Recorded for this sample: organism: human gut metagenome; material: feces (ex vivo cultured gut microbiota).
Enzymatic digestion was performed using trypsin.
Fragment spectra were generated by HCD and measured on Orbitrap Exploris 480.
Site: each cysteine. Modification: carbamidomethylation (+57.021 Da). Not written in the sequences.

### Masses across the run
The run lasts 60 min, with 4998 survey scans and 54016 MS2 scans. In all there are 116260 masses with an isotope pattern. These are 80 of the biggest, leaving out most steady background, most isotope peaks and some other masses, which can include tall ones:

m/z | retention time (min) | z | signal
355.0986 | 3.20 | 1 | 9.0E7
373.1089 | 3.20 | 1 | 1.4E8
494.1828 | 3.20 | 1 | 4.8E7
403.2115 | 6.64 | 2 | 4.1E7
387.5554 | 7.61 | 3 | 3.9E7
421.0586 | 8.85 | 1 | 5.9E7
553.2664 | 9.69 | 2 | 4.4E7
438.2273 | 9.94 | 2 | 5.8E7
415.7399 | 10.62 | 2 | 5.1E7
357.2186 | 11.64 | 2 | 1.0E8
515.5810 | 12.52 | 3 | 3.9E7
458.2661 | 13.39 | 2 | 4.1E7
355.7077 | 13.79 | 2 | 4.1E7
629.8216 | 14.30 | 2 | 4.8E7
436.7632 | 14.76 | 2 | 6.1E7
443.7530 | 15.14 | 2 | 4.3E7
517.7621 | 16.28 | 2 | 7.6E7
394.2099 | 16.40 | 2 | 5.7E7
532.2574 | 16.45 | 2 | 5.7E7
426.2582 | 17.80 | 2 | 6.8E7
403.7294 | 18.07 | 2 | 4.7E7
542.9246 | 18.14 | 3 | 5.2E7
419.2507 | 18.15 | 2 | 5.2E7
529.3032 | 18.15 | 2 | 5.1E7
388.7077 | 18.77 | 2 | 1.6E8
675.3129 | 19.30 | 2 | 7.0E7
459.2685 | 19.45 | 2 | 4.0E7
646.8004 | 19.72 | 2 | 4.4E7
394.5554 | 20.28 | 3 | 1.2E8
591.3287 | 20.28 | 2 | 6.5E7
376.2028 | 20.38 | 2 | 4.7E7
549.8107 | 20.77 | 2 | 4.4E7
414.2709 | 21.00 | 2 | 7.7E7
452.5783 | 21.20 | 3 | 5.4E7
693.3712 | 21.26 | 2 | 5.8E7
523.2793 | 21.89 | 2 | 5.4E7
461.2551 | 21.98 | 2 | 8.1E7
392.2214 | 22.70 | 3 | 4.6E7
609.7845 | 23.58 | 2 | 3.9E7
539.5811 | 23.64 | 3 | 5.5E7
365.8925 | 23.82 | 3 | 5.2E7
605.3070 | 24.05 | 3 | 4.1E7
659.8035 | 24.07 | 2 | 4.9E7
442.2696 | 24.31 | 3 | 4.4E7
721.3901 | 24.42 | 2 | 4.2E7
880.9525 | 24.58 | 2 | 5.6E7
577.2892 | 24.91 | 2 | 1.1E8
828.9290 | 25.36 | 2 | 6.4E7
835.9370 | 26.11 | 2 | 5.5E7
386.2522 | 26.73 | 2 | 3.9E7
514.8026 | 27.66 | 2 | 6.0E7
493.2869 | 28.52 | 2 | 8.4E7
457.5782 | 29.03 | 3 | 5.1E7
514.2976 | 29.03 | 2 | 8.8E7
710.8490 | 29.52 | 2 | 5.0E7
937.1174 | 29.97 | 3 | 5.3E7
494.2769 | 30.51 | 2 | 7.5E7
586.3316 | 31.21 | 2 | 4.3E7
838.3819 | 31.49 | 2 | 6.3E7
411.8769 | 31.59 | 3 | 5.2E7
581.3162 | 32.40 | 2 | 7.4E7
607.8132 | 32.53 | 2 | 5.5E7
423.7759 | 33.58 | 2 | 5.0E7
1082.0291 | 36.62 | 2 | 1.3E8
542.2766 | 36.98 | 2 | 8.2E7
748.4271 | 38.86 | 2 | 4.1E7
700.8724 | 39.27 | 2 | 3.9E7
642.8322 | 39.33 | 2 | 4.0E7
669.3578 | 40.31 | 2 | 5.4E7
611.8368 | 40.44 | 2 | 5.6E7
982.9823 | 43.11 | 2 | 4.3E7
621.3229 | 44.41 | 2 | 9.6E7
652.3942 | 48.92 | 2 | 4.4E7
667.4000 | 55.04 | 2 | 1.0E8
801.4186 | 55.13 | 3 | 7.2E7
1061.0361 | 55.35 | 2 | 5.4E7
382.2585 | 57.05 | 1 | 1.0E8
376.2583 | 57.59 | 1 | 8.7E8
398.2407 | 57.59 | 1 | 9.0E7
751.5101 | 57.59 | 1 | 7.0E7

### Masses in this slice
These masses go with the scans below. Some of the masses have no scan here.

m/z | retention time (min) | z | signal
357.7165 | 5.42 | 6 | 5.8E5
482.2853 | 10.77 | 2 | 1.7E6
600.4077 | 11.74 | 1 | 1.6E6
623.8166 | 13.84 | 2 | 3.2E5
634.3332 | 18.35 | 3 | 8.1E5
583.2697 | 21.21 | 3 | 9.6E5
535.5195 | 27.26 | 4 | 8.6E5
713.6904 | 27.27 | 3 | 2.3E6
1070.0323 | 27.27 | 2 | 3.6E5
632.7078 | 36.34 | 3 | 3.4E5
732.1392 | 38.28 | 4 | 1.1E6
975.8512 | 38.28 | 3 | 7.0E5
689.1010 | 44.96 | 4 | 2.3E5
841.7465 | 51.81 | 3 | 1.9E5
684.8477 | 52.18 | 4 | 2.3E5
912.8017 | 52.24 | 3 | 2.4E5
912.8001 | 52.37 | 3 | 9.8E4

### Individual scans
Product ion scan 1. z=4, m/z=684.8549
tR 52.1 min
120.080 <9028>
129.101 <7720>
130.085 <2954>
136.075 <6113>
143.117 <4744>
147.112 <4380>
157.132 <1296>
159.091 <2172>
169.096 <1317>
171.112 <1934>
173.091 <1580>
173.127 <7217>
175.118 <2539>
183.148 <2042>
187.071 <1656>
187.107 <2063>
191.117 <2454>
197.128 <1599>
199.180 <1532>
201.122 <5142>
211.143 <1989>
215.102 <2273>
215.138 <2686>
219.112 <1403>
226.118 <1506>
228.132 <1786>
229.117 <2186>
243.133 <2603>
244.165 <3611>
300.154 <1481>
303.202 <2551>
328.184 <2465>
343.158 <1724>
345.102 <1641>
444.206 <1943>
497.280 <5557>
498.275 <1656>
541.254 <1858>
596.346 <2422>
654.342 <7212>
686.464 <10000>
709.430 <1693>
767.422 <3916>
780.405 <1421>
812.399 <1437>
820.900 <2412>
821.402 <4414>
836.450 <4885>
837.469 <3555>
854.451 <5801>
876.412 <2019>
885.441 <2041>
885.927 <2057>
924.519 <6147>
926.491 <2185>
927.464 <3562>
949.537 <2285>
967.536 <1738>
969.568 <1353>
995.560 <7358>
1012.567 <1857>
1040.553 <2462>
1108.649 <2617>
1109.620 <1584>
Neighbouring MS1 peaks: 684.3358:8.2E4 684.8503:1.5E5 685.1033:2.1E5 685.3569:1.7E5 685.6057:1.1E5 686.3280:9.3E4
Top candidate: KADEPLLSLEGMDNDLASQLVGHGVK
Posterior probability: 0.99
Fragment matches:
129.101  y1-H2O
130.085  y1-NH3
147.112  y1
300.154  int. LEG
303.202  y3
343.158  int. NDL
345.102  int. DND
444.206  b4
497.280  y5
498.275  y10^2
541.254  b5
596.346  y6
654.342  b6
709.430  y7
767.422  b7
812.399  y16-NH3^2
820.900  y16^2
821.402  y16^2 13C
836.450  b8-H2O
854.451  b8
876.412  y17-H2O^2
924.519  y9
949.537  b9-H2O
967.536  b9
995.560  y10
1108.649  y11

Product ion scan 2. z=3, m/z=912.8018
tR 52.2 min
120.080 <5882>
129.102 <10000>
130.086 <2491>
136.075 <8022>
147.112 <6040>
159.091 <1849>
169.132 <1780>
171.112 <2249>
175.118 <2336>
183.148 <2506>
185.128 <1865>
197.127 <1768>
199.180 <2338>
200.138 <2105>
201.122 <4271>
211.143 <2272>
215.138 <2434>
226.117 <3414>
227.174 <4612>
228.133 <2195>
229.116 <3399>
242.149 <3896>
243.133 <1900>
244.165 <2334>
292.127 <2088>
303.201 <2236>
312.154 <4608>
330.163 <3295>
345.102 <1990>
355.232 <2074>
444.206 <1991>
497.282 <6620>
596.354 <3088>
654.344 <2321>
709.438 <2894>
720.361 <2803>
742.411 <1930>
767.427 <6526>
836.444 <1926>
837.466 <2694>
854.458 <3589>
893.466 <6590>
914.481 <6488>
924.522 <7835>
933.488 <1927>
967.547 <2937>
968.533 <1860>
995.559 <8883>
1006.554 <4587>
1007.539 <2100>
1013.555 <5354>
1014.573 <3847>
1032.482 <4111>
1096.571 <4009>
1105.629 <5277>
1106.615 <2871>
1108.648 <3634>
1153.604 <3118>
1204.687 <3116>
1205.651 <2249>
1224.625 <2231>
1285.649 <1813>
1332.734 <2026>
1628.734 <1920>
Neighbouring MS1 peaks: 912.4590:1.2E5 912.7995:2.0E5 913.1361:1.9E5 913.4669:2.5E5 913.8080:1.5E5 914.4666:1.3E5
Same neutral mass as scan 1, at another charge and at about the same time. The peaks in common include scan 1's y1, y3, y5, y6, y7, y9, y10 and y11.
Top candidate: KADEPLLSLEGMDNDLASQLVGHGVK
Posterior probability: 0.99
Fragment matches:
129.102  y1-H2O
130.086  y1-NH3
147.112  y1
200.138  b2
303.201  y3
345.102  int. DND
444.206  b4
497.282  y5
596.354  y6
654.344  b6
709.438  y7
767.427  b7
836.444  b8-H2O
854.458  b8
924.522  y9
967.547  b9
995.559  y10
1096.571  b10
1108.648  y11
1153.604  b11
1205.651  y12-H2O
1628.734  b15
Likely interfering peptide: DLTYQVVLGEYNLAVK [z=2] - b2 229.116, b3 330.163, y8 893.466, y9 1006.554, y11 1204.687

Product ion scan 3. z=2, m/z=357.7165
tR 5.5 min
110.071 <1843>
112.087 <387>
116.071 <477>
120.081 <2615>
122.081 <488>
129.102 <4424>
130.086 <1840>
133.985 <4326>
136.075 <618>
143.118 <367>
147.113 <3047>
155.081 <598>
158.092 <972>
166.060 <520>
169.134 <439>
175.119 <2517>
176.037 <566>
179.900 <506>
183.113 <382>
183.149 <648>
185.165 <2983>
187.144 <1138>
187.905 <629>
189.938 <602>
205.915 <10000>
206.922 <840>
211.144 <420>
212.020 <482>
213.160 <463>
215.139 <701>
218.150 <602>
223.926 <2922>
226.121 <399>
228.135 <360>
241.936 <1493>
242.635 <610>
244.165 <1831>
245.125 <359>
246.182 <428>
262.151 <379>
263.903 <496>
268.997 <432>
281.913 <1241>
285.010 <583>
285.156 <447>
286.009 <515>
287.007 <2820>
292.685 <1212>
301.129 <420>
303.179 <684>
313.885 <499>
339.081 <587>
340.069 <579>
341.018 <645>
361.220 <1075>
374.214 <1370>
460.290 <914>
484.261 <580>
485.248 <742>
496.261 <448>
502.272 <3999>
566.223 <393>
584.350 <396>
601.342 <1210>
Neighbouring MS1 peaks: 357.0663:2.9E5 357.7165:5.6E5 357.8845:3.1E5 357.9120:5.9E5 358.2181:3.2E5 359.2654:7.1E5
Top candidate: IVQAGAR
Posterior probability: 0.85
Fragment matches:
112.087  imm(R-NH3)
158.092  y1-NH3
175.119  y1
185.165  a2
213.160  b2
303.179  y3
374.214  y4
485.248  y5-NH3
502.272  y5
601.342  y6

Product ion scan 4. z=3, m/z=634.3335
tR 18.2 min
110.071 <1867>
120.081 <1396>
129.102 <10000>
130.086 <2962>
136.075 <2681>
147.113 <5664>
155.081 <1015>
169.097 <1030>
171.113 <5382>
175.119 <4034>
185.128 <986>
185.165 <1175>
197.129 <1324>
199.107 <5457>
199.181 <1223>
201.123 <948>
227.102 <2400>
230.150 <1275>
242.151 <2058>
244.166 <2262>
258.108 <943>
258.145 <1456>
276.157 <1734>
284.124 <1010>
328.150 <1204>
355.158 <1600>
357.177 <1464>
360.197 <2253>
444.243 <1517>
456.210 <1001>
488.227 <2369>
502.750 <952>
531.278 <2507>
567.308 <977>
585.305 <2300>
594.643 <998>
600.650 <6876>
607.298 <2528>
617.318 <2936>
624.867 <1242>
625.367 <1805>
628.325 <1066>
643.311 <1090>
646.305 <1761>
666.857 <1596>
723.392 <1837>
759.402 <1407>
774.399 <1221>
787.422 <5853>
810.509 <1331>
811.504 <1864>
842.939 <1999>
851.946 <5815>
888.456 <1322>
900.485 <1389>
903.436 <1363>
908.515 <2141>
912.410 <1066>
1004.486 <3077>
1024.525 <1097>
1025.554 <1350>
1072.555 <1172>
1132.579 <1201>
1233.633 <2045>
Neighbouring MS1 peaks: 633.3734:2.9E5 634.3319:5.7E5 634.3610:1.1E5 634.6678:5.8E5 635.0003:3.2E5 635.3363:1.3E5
Top candidate: TPEGALVTKTEKDSPAEK
Posterior probability: 0.99
Fragment matches:
129.102  y1-H2O
130.086  y1-NH3
147.113  y1
169.097  int. PA
171.113  a2
185.128  int. AL
199.107  b2
201.123  int. VT
227.102  int. PE
230.150  int. TK
242.151  int. GAL
258.108  int. EGA
258.145  y2-H2O
276.157  y2
284.124  int. PEG
328.150  b3
355.158  int. PEGA
444.243  y4
456.210  b5
502.750  y9^2
531.278  y5
600.650  y17^3
617.318  y11^2
628.325  prec-H2O^3
646.305  y6
666.857  y12^2
723.392  y13^2
774.399  y7
787.422  y15^2
842.939  y16-H2O^2
851.946  y16^2
900.485  y17^2
903.436  y8
1004.486  y9
1132.579  y10
1233.633  y11

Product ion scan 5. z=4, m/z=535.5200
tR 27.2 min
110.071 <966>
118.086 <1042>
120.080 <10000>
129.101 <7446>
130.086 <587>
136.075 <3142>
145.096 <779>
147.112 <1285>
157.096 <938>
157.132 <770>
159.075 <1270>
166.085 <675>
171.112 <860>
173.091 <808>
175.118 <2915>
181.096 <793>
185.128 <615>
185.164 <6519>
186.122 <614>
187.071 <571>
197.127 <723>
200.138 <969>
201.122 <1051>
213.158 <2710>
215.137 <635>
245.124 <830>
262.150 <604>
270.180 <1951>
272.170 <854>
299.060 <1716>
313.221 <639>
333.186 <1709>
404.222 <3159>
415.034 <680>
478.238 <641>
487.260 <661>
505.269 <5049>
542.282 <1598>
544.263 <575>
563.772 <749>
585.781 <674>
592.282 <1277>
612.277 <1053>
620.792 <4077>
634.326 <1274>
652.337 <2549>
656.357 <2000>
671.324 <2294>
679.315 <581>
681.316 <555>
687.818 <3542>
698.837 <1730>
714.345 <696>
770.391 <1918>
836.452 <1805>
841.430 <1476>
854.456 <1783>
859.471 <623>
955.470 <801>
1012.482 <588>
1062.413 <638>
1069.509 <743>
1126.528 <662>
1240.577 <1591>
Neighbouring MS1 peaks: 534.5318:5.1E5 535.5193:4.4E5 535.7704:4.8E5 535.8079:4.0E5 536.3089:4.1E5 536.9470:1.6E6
Top candidate: KAISEAKDEDTADIFTAASR
Posterior probability: 0.99
Fragment matches:
120.080  imm(F)
175.118  y1
200.138  b2
245.124  y2-NH3
262.150  y2
313.221  b3
333.186  y3
404.222  y4
478.238  b9-NH3^2
487.260  y5-H2O
505.269  y5
544.263  b10^2
585.781  b11-H2O^2
634.326  y6-H2O
652.337  y6
687.818  b13^2
955.470  b9-NH3
1069.509  b10-H2O

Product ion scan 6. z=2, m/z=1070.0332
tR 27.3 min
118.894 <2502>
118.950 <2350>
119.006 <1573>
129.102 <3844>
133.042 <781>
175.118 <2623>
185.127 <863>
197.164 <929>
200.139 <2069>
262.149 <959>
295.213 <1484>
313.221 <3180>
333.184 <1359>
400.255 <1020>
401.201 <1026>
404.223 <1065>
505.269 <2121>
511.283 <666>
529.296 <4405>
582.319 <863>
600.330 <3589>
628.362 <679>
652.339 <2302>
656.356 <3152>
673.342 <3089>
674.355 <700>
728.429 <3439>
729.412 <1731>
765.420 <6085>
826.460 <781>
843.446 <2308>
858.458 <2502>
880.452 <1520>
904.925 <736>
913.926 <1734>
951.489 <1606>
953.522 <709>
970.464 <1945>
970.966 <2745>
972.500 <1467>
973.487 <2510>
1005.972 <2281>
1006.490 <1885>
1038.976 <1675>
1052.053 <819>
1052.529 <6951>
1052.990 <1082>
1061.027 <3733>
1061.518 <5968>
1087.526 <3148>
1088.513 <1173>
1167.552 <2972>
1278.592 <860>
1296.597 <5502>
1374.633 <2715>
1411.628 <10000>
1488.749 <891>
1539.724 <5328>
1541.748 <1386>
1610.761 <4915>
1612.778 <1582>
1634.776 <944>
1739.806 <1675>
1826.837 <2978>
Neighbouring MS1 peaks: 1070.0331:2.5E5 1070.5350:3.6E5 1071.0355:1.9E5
Same neutral mass as scan 5, in a different charge state and at about the same time. Shared peaks include scan 5's b2, b3, y1, y2, y3, y4, y5 and y6.
Top candidate: KAISEAKDEDTADIFTAASR
Posterior probability: 0.99
Fragment matches:
175.118  y1
185.127  int. AI
200.139  b2
262.149  y2
295.213  b3-H2O
313.221  b3
333.184  y3
400.255  b4
401.201  int. AISE
404.223  y4
505.269  y5
511.283  b5-H2O
529.296  b5
582.319  b6-H2O
600.330  b6
652.339  y6
728.429  b7
765.420  y7
843.446  b8
880.452  y8
904.925  y17-H2O^2
913.926  y17^2
951.489  y9
970.464  y18^2
970.966  y18^2 13C
972.500  b9
1005.972  y19^2
1052.529  y10
1061.027  prec-H2O^2
1061.518  prec-NH3^2
1087.526  b10
1167.552  y11
1278.592  y12-H2O
1296.597  y12
1374.633  b13
1411.628  y13
1539.724  y14
1610.761  y15
1634.776  b15
1739.806  y16
1826.837  y17

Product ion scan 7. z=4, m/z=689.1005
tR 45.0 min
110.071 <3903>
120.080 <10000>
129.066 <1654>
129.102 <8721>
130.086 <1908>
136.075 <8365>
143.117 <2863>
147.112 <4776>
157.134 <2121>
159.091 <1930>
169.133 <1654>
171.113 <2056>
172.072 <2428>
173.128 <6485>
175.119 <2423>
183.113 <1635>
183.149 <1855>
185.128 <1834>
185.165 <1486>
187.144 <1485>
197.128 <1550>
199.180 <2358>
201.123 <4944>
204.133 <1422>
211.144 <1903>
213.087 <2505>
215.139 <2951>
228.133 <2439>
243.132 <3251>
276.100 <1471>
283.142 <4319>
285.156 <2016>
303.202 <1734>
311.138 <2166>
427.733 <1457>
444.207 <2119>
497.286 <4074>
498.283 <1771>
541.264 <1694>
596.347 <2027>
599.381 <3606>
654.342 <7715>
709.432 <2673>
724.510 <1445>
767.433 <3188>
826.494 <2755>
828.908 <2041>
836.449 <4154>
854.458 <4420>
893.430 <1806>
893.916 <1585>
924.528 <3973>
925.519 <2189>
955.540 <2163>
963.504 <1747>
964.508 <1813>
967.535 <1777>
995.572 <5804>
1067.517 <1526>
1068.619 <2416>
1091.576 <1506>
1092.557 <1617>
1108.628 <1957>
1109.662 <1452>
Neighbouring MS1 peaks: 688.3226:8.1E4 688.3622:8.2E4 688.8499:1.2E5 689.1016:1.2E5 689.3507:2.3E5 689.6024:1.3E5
Top candidate: KADEPLLSLEGM[+15.9949]DNDLASQLVGHGVK selected as M+1
Posterior probability: 0.95
Fragment matches:
110.071  imm(H)
129.102  y1-H2O
130.086  y1-NH3
147.112  y1
183.113  b2-NH3
303.202  y3
427.733  b8^2
444.207  b4
497.286  y5
498.283  y10^2
541.264  b5
596.347  y6
654.342  b6
709.432  y7
767.433  b7
828.908  y16^2
836.449  b8-H2O
854.458  b8
893.430  y17^2
924.528  y9
967.535  b9
995.572  y10
1108.628  y11

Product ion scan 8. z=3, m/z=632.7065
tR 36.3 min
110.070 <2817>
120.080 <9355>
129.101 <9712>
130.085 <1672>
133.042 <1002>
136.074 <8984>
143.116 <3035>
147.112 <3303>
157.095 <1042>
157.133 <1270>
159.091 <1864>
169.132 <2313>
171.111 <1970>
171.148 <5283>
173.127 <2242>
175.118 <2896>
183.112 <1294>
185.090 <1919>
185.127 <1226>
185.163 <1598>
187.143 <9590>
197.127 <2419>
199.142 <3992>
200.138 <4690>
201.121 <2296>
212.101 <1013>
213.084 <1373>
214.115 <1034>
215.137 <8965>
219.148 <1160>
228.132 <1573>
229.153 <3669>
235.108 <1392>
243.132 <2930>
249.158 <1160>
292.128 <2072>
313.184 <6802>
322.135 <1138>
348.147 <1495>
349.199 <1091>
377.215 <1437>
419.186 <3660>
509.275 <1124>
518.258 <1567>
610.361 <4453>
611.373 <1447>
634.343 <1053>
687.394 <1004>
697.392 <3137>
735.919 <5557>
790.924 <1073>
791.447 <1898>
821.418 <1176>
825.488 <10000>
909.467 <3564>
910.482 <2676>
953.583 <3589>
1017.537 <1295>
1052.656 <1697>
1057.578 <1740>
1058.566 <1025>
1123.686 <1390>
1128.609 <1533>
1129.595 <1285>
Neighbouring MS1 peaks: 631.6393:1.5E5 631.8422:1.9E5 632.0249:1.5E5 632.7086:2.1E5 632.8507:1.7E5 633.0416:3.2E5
Top candidate: VVNIPSFSVKPGQIVGVR
Posterior probability: 0.99
Fragment matches:
120.080  imm(F)
171.148  a2
175.118  y1
199.142  b2
313.184  b3
322.135  int. SFS
419.186  int. PSFS
518.258  int. PSFSV
687.394  y13^2
735.919  y14^2
825.488  y8
953.583  y9
1052.656  y10

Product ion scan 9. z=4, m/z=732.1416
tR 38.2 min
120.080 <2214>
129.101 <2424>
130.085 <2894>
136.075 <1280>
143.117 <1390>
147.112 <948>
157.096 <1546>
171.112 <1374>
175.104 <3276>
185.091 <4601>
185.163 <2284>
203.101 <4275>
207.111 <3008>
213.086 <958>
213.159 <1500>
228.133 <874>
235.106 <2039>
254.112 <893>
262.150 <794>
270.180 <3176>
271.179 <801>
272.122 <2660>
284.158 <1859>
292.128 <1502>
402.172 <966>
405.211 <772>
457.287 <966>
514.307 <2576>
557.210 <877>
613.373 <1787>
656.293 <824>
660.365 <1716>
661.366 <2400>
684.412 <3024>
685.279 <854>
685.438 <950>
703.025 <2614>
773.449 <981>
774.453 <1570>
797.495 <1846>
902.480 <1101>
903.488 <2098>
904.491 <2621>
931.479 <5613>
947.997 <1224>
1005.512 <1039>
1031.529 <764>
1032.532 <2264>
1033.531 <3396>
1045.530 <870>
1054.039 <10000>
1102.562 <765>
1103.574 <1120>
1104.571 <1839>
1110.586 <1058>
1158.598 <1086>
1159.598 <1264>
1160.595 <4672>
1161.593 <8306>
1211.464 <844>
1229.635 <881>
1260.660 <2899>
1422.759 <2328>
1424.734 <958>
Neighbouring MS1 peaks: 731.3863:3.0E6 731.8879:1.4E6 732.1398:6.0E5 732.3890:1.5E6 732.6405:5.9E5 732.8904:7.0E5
Top candidate: TTSFGIVIPDSAGEKPDQGEVIAVGPGKR
Posterior probability: 0.90
Fragment matches:
120.080  imm(F)
175.104  a2
185.091  b2-H2O
203.101  b2
228.133  int. AVG
270.180  int. GIV
272.122  b3-H2O
292.128  int. SFG
405.211  int. SFGI
457.287  y4
514.307  y5
613.373  y6
684.412  y7
703.025  y21^3
797.495  y8
904.491  y18^2
947.997  y19^2
1005.512  y20^2
1031.529  b10
1045.530  y21-NH3^2
1054.039  y21^2
1110.586  y22^2
1422.759  y14

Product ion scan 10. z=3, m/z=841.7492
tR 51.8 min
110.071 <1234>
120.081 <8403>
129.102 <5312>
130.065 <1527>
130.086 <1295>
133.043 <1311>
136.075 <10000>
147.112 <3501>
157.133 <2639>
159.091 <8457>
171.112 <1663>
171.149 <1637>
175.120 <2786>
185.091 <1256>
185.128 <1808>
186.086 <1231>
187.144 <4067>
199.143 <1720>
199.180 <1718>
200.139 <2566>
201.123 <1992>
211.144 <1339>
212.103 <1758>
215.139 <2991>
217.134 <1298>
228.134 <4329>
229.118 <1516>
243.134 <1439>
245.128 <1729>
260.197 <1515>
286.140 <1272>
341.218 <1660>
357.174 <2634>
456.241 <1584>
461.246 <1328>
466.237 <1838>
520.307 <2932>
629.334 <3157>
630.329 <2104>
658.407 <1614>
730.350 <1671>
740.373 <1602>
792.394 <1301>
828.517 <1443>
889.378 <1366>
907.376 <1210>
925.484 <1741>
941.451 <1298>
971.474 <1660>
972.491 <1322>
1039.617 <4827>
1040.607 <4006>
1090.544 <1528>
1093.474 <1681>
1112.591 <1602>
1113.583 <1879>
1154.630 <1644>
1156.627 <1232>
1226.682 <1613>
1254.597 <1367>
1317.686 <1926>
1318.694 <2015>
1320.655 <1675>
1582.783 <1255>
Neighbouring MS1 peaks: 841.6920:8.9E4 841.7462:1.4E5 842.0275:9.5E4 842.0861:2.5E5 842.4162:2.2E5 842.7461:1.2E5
Top candidate: VVTCSDSTGWIYDPNGIDVALLK
Posterior probability: 0.99
Fragment matches:
129.102  y1-H2O
130.086  y1-NH3
133.043  imm(C(cam))
136.075  imm(Y)
147.112  y1
159.091  imm(W)
171.149  a2
187.144  y3^2
199.143  b2
260.197  y2
286.140  int. GID
520.307  y10^2
658.407  y6
828.517  y8
889.378  b9-H2O
907.376  b9
1039.617  y10
1093.474  b10
1154.630  y11
1317.686  y12
1318.694  y12 13C

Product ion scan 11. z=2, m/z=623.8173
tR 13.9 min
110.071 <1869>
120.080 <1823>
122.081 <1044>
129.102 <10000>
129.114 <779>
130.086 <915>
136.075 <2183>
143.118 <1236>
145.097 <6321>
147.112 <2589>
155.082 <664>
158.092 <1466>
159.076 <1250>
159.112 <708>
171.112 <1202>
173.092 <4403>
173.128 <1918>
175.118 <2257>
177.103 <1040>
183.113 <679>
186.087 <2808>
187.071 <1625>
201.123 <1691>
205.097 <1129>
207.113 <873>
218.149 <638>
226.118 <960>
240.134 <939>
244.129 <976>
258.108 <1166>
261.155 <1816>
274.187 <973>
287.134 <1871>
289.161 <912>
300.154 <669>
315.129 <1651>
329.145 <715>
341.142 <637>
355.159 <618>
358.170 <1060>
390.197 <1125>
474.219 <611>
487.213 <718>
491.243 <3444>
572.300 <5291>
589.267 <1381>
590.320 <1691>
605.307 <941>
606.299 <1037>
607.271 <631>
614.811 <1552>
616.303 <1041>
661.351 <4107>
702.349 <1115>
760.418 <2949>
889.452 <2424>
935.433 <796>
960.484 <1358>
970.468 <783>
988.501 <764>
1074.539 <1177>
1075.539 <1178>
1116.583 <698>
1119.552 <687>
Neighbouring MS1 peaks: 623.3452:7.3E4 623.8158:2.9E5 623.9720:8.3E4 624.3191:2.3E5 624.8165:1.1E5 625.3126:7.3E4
Top candidate: TANAEVAVTENK
Posterior probability: 0.99
Fragment matches:
129.102  y1-H2O
130.086  y1-NH3
143.118  int. VA-CO
145.097  a2
147.112  y1
155.082  b2-H2O
158.092  int. AN-CO
171.112  int. VA
173.092  b2
173.128  int. VT-CO
183.113  int. VT-H2O
186.087  int. AN
201.123  int. VT
244.129  y2-NH3
261.155  y2
287.134  b3
300.154  int. AEV
315.129  int. NAE
341.142  b4-NH3
358.170  b4
390.197  y3
474.219  y4-NH3
487.213  b5
491.243  y4
572.300  y5-H2O
614.811  prec-H2O^2
661.351  y6
760.418  y7
889.452  y8
1074.539  y10
1075.539  y10 13C

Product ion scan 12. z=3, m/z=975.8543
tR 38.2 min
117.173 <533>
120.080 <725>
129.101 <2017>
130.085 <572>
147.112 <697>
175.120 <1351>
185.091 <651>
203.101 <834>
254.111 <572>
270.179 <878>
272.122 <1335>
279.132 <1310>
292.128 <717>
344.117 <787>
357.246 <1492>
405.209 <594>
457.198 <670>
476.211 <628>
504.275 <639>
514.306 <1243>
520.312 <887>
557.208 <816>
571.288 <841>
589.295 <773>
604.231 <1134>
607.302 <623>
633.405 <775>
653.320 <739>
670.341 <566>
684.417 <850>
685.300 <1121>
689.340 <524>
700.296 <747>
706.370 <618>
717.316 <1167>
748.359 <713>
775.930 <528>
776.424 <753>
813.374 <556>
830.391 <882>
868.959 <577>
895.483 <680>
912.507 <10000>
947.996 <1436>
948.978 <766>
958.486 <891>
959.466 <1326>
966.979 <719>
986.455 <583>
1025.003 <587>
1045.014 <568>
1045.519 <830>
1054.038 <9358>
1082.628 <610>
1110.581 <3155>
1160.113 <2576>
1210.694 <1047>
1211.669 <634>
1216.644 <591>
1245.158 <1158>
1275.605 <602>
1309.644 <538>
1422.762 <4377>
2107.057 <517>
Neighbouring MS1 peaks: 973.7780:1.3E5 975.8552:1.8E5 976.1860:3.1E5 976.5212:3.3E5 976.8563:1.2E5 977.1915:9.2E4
The same neutral mass as scan 9, at another charge and at about the same time. Shared peaks include scan 9's b2, y5, y7, y14, y19^2, y21^2 and y22^2.
Top candidate: TTSFGIVIPDSAGEKPDQGEVIAVGPGKR
Posterior probability: 0.99
Fragment matches:
120.080  imm(F)
175.120  y1
185.091  b2-H2O
203.101  b2
270.179  int. GIV
272.122  b3-H2O
292.128  int. SFG
405.209  int. SFGI
476.211  b5-H2O
514.306  y5
589.295  b6-H2O
607.302  b6
684.417  y7
706.370  b7
775.930  y15^2
868.959  y17^2
895.483  y18-H2O^2
947.996  y19^2
1045.014  y21-H2O^2
1045.519  y21-NH3^2
1054.038  y21^2
1082.628  y11
1110.581  y22^2
1160.113  y23^2
1210.694  y12
1216.644  y24^2
1245.158  y25^2
1422.762  y14
2107.057  y21

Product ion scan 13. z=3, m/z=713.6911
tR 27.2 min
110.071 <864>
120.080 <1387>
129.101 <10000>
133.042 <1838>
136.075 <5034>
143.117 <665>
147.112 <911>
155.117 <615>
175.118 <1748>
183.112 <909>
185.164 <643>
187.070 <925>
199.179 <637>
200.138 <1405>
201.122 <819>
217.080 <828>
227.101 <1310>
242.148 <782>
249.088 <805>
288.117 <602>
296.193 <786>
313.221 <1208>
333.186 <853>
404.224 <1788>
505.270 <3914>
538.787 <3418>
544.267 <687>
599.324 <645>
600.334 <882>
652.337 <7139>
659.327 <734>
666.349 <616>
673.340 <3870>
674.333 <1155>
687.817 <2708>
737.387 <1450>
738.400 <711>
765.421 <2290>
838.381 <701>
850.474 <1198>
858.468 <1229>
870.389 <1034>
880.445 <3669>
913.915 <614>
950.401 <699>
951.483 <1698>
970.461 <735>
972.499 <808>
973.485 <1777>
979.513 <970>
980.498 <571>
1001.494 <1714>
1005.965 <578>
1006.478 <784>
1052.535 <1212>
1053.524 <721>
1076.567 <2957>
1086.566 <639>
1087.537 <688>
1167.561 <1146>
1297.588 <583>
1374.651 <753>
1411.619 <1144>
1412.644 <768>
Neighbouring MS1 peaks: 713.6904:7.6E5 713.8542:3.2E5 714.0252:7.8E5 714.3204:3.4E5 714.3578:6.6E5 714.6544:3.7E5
The same neutral mass as scan 6, in a different charge state and at about the same time. Recurring here: that scan's y8, y9, y10, y11, y13, y17^2, y18^2 and y19^2.
Top candidate: KAISEAKDEDTADIFTAASR
Posterior probability: 0.99
Fragment matches:
120.080  imm(F)
175.118  y1
183.112  b2-NH3
200.138  b2
201.122  int. IS
217.080  int. SE
288.117  int. SEA
296.193  b3-NH3
313.221  b3
333.186  y3
404.224  y4
505.270  y5
544.267  b10^2
600.334  b6
652.337  y6
687.817  b13^2
765.421  y7
880.445  y8
913.915  y17^2
951.483  y9
970.461  y18^2
972.499  b9
1005.965  y19^2
1052.535  y10
1167.561  y11
1411.619  y13
Likely interfering peptide: EGYPEIAEAYKR [z=2] - b2 187.070, y5 666.349, y6 737.387, y7 850.474, y8 979.513, y9 1076.567

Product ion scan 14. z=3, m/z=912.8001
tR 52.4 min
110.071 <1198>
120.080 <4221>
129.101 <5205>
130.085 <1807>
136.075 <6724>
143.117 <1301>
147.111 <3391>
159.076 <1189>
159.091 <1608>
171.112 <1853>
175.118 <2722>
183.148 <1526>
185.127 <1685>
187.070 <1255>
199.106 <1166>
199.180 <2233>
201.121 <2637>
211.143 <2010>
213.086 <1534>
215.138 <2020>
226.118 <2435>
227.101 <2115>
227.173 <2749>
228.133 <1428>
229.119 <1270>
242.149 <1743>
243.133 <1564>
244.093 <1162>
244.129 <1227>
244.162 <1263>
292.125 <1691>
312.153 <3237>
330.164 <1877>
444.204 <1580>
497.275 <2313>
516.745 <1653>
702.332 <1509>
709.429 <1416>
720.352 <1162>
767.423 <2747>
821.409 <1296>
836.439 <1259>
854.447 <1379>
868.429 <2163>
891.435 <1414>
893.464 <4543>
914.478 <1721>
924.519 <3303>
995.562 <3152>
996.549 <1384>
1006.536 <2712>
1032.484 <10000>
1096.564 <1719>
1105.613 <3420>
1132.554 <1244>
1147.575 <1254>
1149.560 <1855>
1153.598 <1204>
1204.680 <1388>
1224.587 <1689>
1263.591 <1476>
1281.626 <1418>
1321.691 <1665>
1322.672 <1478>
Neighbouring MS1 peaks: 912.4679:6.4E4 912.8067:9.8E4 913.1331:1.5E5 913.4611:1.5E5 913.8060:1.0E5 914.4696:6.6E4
The same precursor as scan 2 and at about the same time. Shared peaks include scan 2's b7, b8, b11, y1, y5, y7, y9 and y10.
Top candidate: KADEPLLSLEGMDNDLASQLVGHGVK
Posterior probability: 0.90
Fragment matches:
110.071  imm(H)
129.101  y1-H2O
130.085  y1-NH3
147.111  y1
444.204  b4
497.275  y5
709.429  y7
767.423  b7
836.439  b8-H2O
854.447  b8
924.519  y9
995.562  y10
1153.598  b11

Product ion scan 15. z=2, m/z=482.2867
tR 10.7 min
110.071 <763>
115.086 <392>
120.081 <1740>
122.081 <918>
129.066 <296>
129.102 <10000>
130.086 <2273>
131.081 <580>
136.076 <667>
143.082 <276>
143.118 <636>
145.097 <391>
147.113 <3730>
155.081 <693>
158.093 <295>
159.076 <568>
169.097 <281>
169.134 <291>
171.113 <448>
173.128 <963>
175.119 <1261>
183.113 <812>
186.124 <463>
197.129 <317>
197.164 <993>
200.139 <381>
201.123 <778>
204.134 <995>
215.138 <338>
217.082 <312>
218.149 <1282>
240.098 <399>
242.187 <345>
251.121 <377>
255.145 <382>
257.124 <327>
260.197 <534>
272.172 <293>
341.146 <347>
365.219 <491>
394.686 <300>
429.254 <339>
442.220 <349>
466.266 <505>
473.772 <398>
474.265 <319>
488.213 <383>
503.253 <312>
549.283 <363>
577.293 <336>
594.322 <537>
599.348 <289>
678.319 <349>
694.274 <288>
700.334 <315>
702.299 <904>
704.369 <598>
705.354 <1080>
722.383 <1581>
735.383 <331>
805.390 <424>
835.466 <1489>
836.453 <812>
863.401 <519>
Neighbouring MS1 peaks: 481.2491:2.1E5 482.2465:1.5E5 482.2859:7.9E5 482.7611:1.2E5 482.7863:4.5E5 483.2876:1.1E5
Top candidate: KIQQTFAK
Posterior probability: 0.99
Fragment matches:
120.081  imm(F)
129.102  y1-H2O
130.086  y1-NH3
147.113  y1
200.139  y2-H2O
201.123  y2-NH3
218.149  y2
242.187  b2
365.219  y3
466.266  y4
473.772  prec-NH3^2
577.293  y5-NH3
594.322  y5
599.348  b5
704.369  y6-H2O
705.354  y6-NH3
722.383  y6
835.466  y7

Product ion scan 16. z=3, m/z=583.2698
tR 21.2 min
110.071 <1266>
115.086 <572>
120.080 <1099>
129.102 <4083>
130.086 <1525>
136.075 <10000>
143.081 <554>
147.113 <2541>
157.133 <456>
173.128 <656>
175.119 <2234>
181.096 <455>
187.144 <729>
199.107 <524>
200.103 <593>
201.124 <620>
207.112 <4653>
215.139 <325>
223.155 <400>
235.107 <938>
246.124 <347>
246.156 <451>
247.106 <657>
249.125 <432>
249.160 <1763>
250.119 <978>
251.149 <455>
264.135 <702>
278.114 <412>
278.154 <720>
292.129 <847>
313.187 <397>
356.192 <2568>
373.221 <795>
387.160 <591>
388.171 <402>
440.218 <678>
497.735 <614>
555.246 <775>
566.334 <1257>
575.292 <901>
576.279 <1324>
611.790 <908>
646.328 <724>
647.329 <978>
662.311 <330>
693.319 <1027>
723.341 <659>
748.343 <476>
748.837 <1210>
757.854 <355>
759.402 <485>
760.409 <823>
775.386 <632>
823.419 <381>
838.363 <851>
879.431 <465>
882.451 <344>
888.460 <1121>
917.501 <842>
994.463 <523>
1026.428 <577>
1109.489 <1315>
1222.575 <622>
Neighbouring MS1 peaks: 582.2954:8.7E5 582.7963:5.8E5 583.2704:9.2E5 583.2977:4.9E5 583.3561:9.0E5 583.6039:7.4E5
Top candidate: AYQYIDDNRETTMK
Posterior probability: 0.99
Fragment matches:
129.102  y1-H2O
130.086  y1-NH3
136.075  imm(Y)
147.113  y1
181.096  y3-H2O^2
207.112  a2
235.107  b2
264.135  int. YQ-CO
278.154  y2
292.129  int. YQ
440.218  y7^2
497.735  y8^2
555.246  y9^2
611.790  y10^2
693.319  y11^2
748.343  y12-H2O^2
748.837  y12-NH3^2
879.431  y7
994.463  y8
1109.489  y9
1222.575  y10

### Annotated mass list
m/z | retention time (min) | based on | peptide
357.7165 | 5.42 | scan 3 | IVQAGAR
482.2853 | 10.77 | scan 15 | KIQQTFAK
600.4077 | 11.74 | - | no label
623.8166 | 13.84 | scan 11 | TANAEVAVTENK
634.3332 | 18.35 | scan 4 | TPEGALVTKTEKDSPAEK
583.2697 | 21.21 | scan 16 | AYQYIDDNRETTMK
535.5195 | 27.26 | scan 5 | KAISEAKDEDTADIFTAASR
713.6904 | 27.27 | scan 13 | KAISEAKDEDTADIFTAASR
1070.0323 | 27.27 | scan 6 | KAISEAKDEDTADIFTAASR
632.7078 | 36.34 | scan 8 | VVNIPSFSVKPGQIVGVR
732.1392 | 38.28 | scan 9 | TTSFGIVIPDSAGEKPDQGEVIAVGPGKR
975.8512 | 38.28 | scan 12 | TTSFGIVIPDSAGEKPDQGEVIAVGPGKR
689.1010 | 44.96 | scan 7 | KADEPLLSLEGM[+15.9949]DNDLASQLVGHGVK selected as M+1
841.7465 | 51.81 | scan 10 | VVTCSDSTGWIYDPNGIDVALLK
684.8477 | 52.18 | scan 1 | KADEPLLSLEGMDNDLASQLVGHGVK
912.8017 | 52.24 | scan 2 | KADEPLLSLEGMDNDLASQLVGHGVK
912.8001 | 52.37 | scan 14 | KADEPLLSLEGMDNDLASQLVGHGVK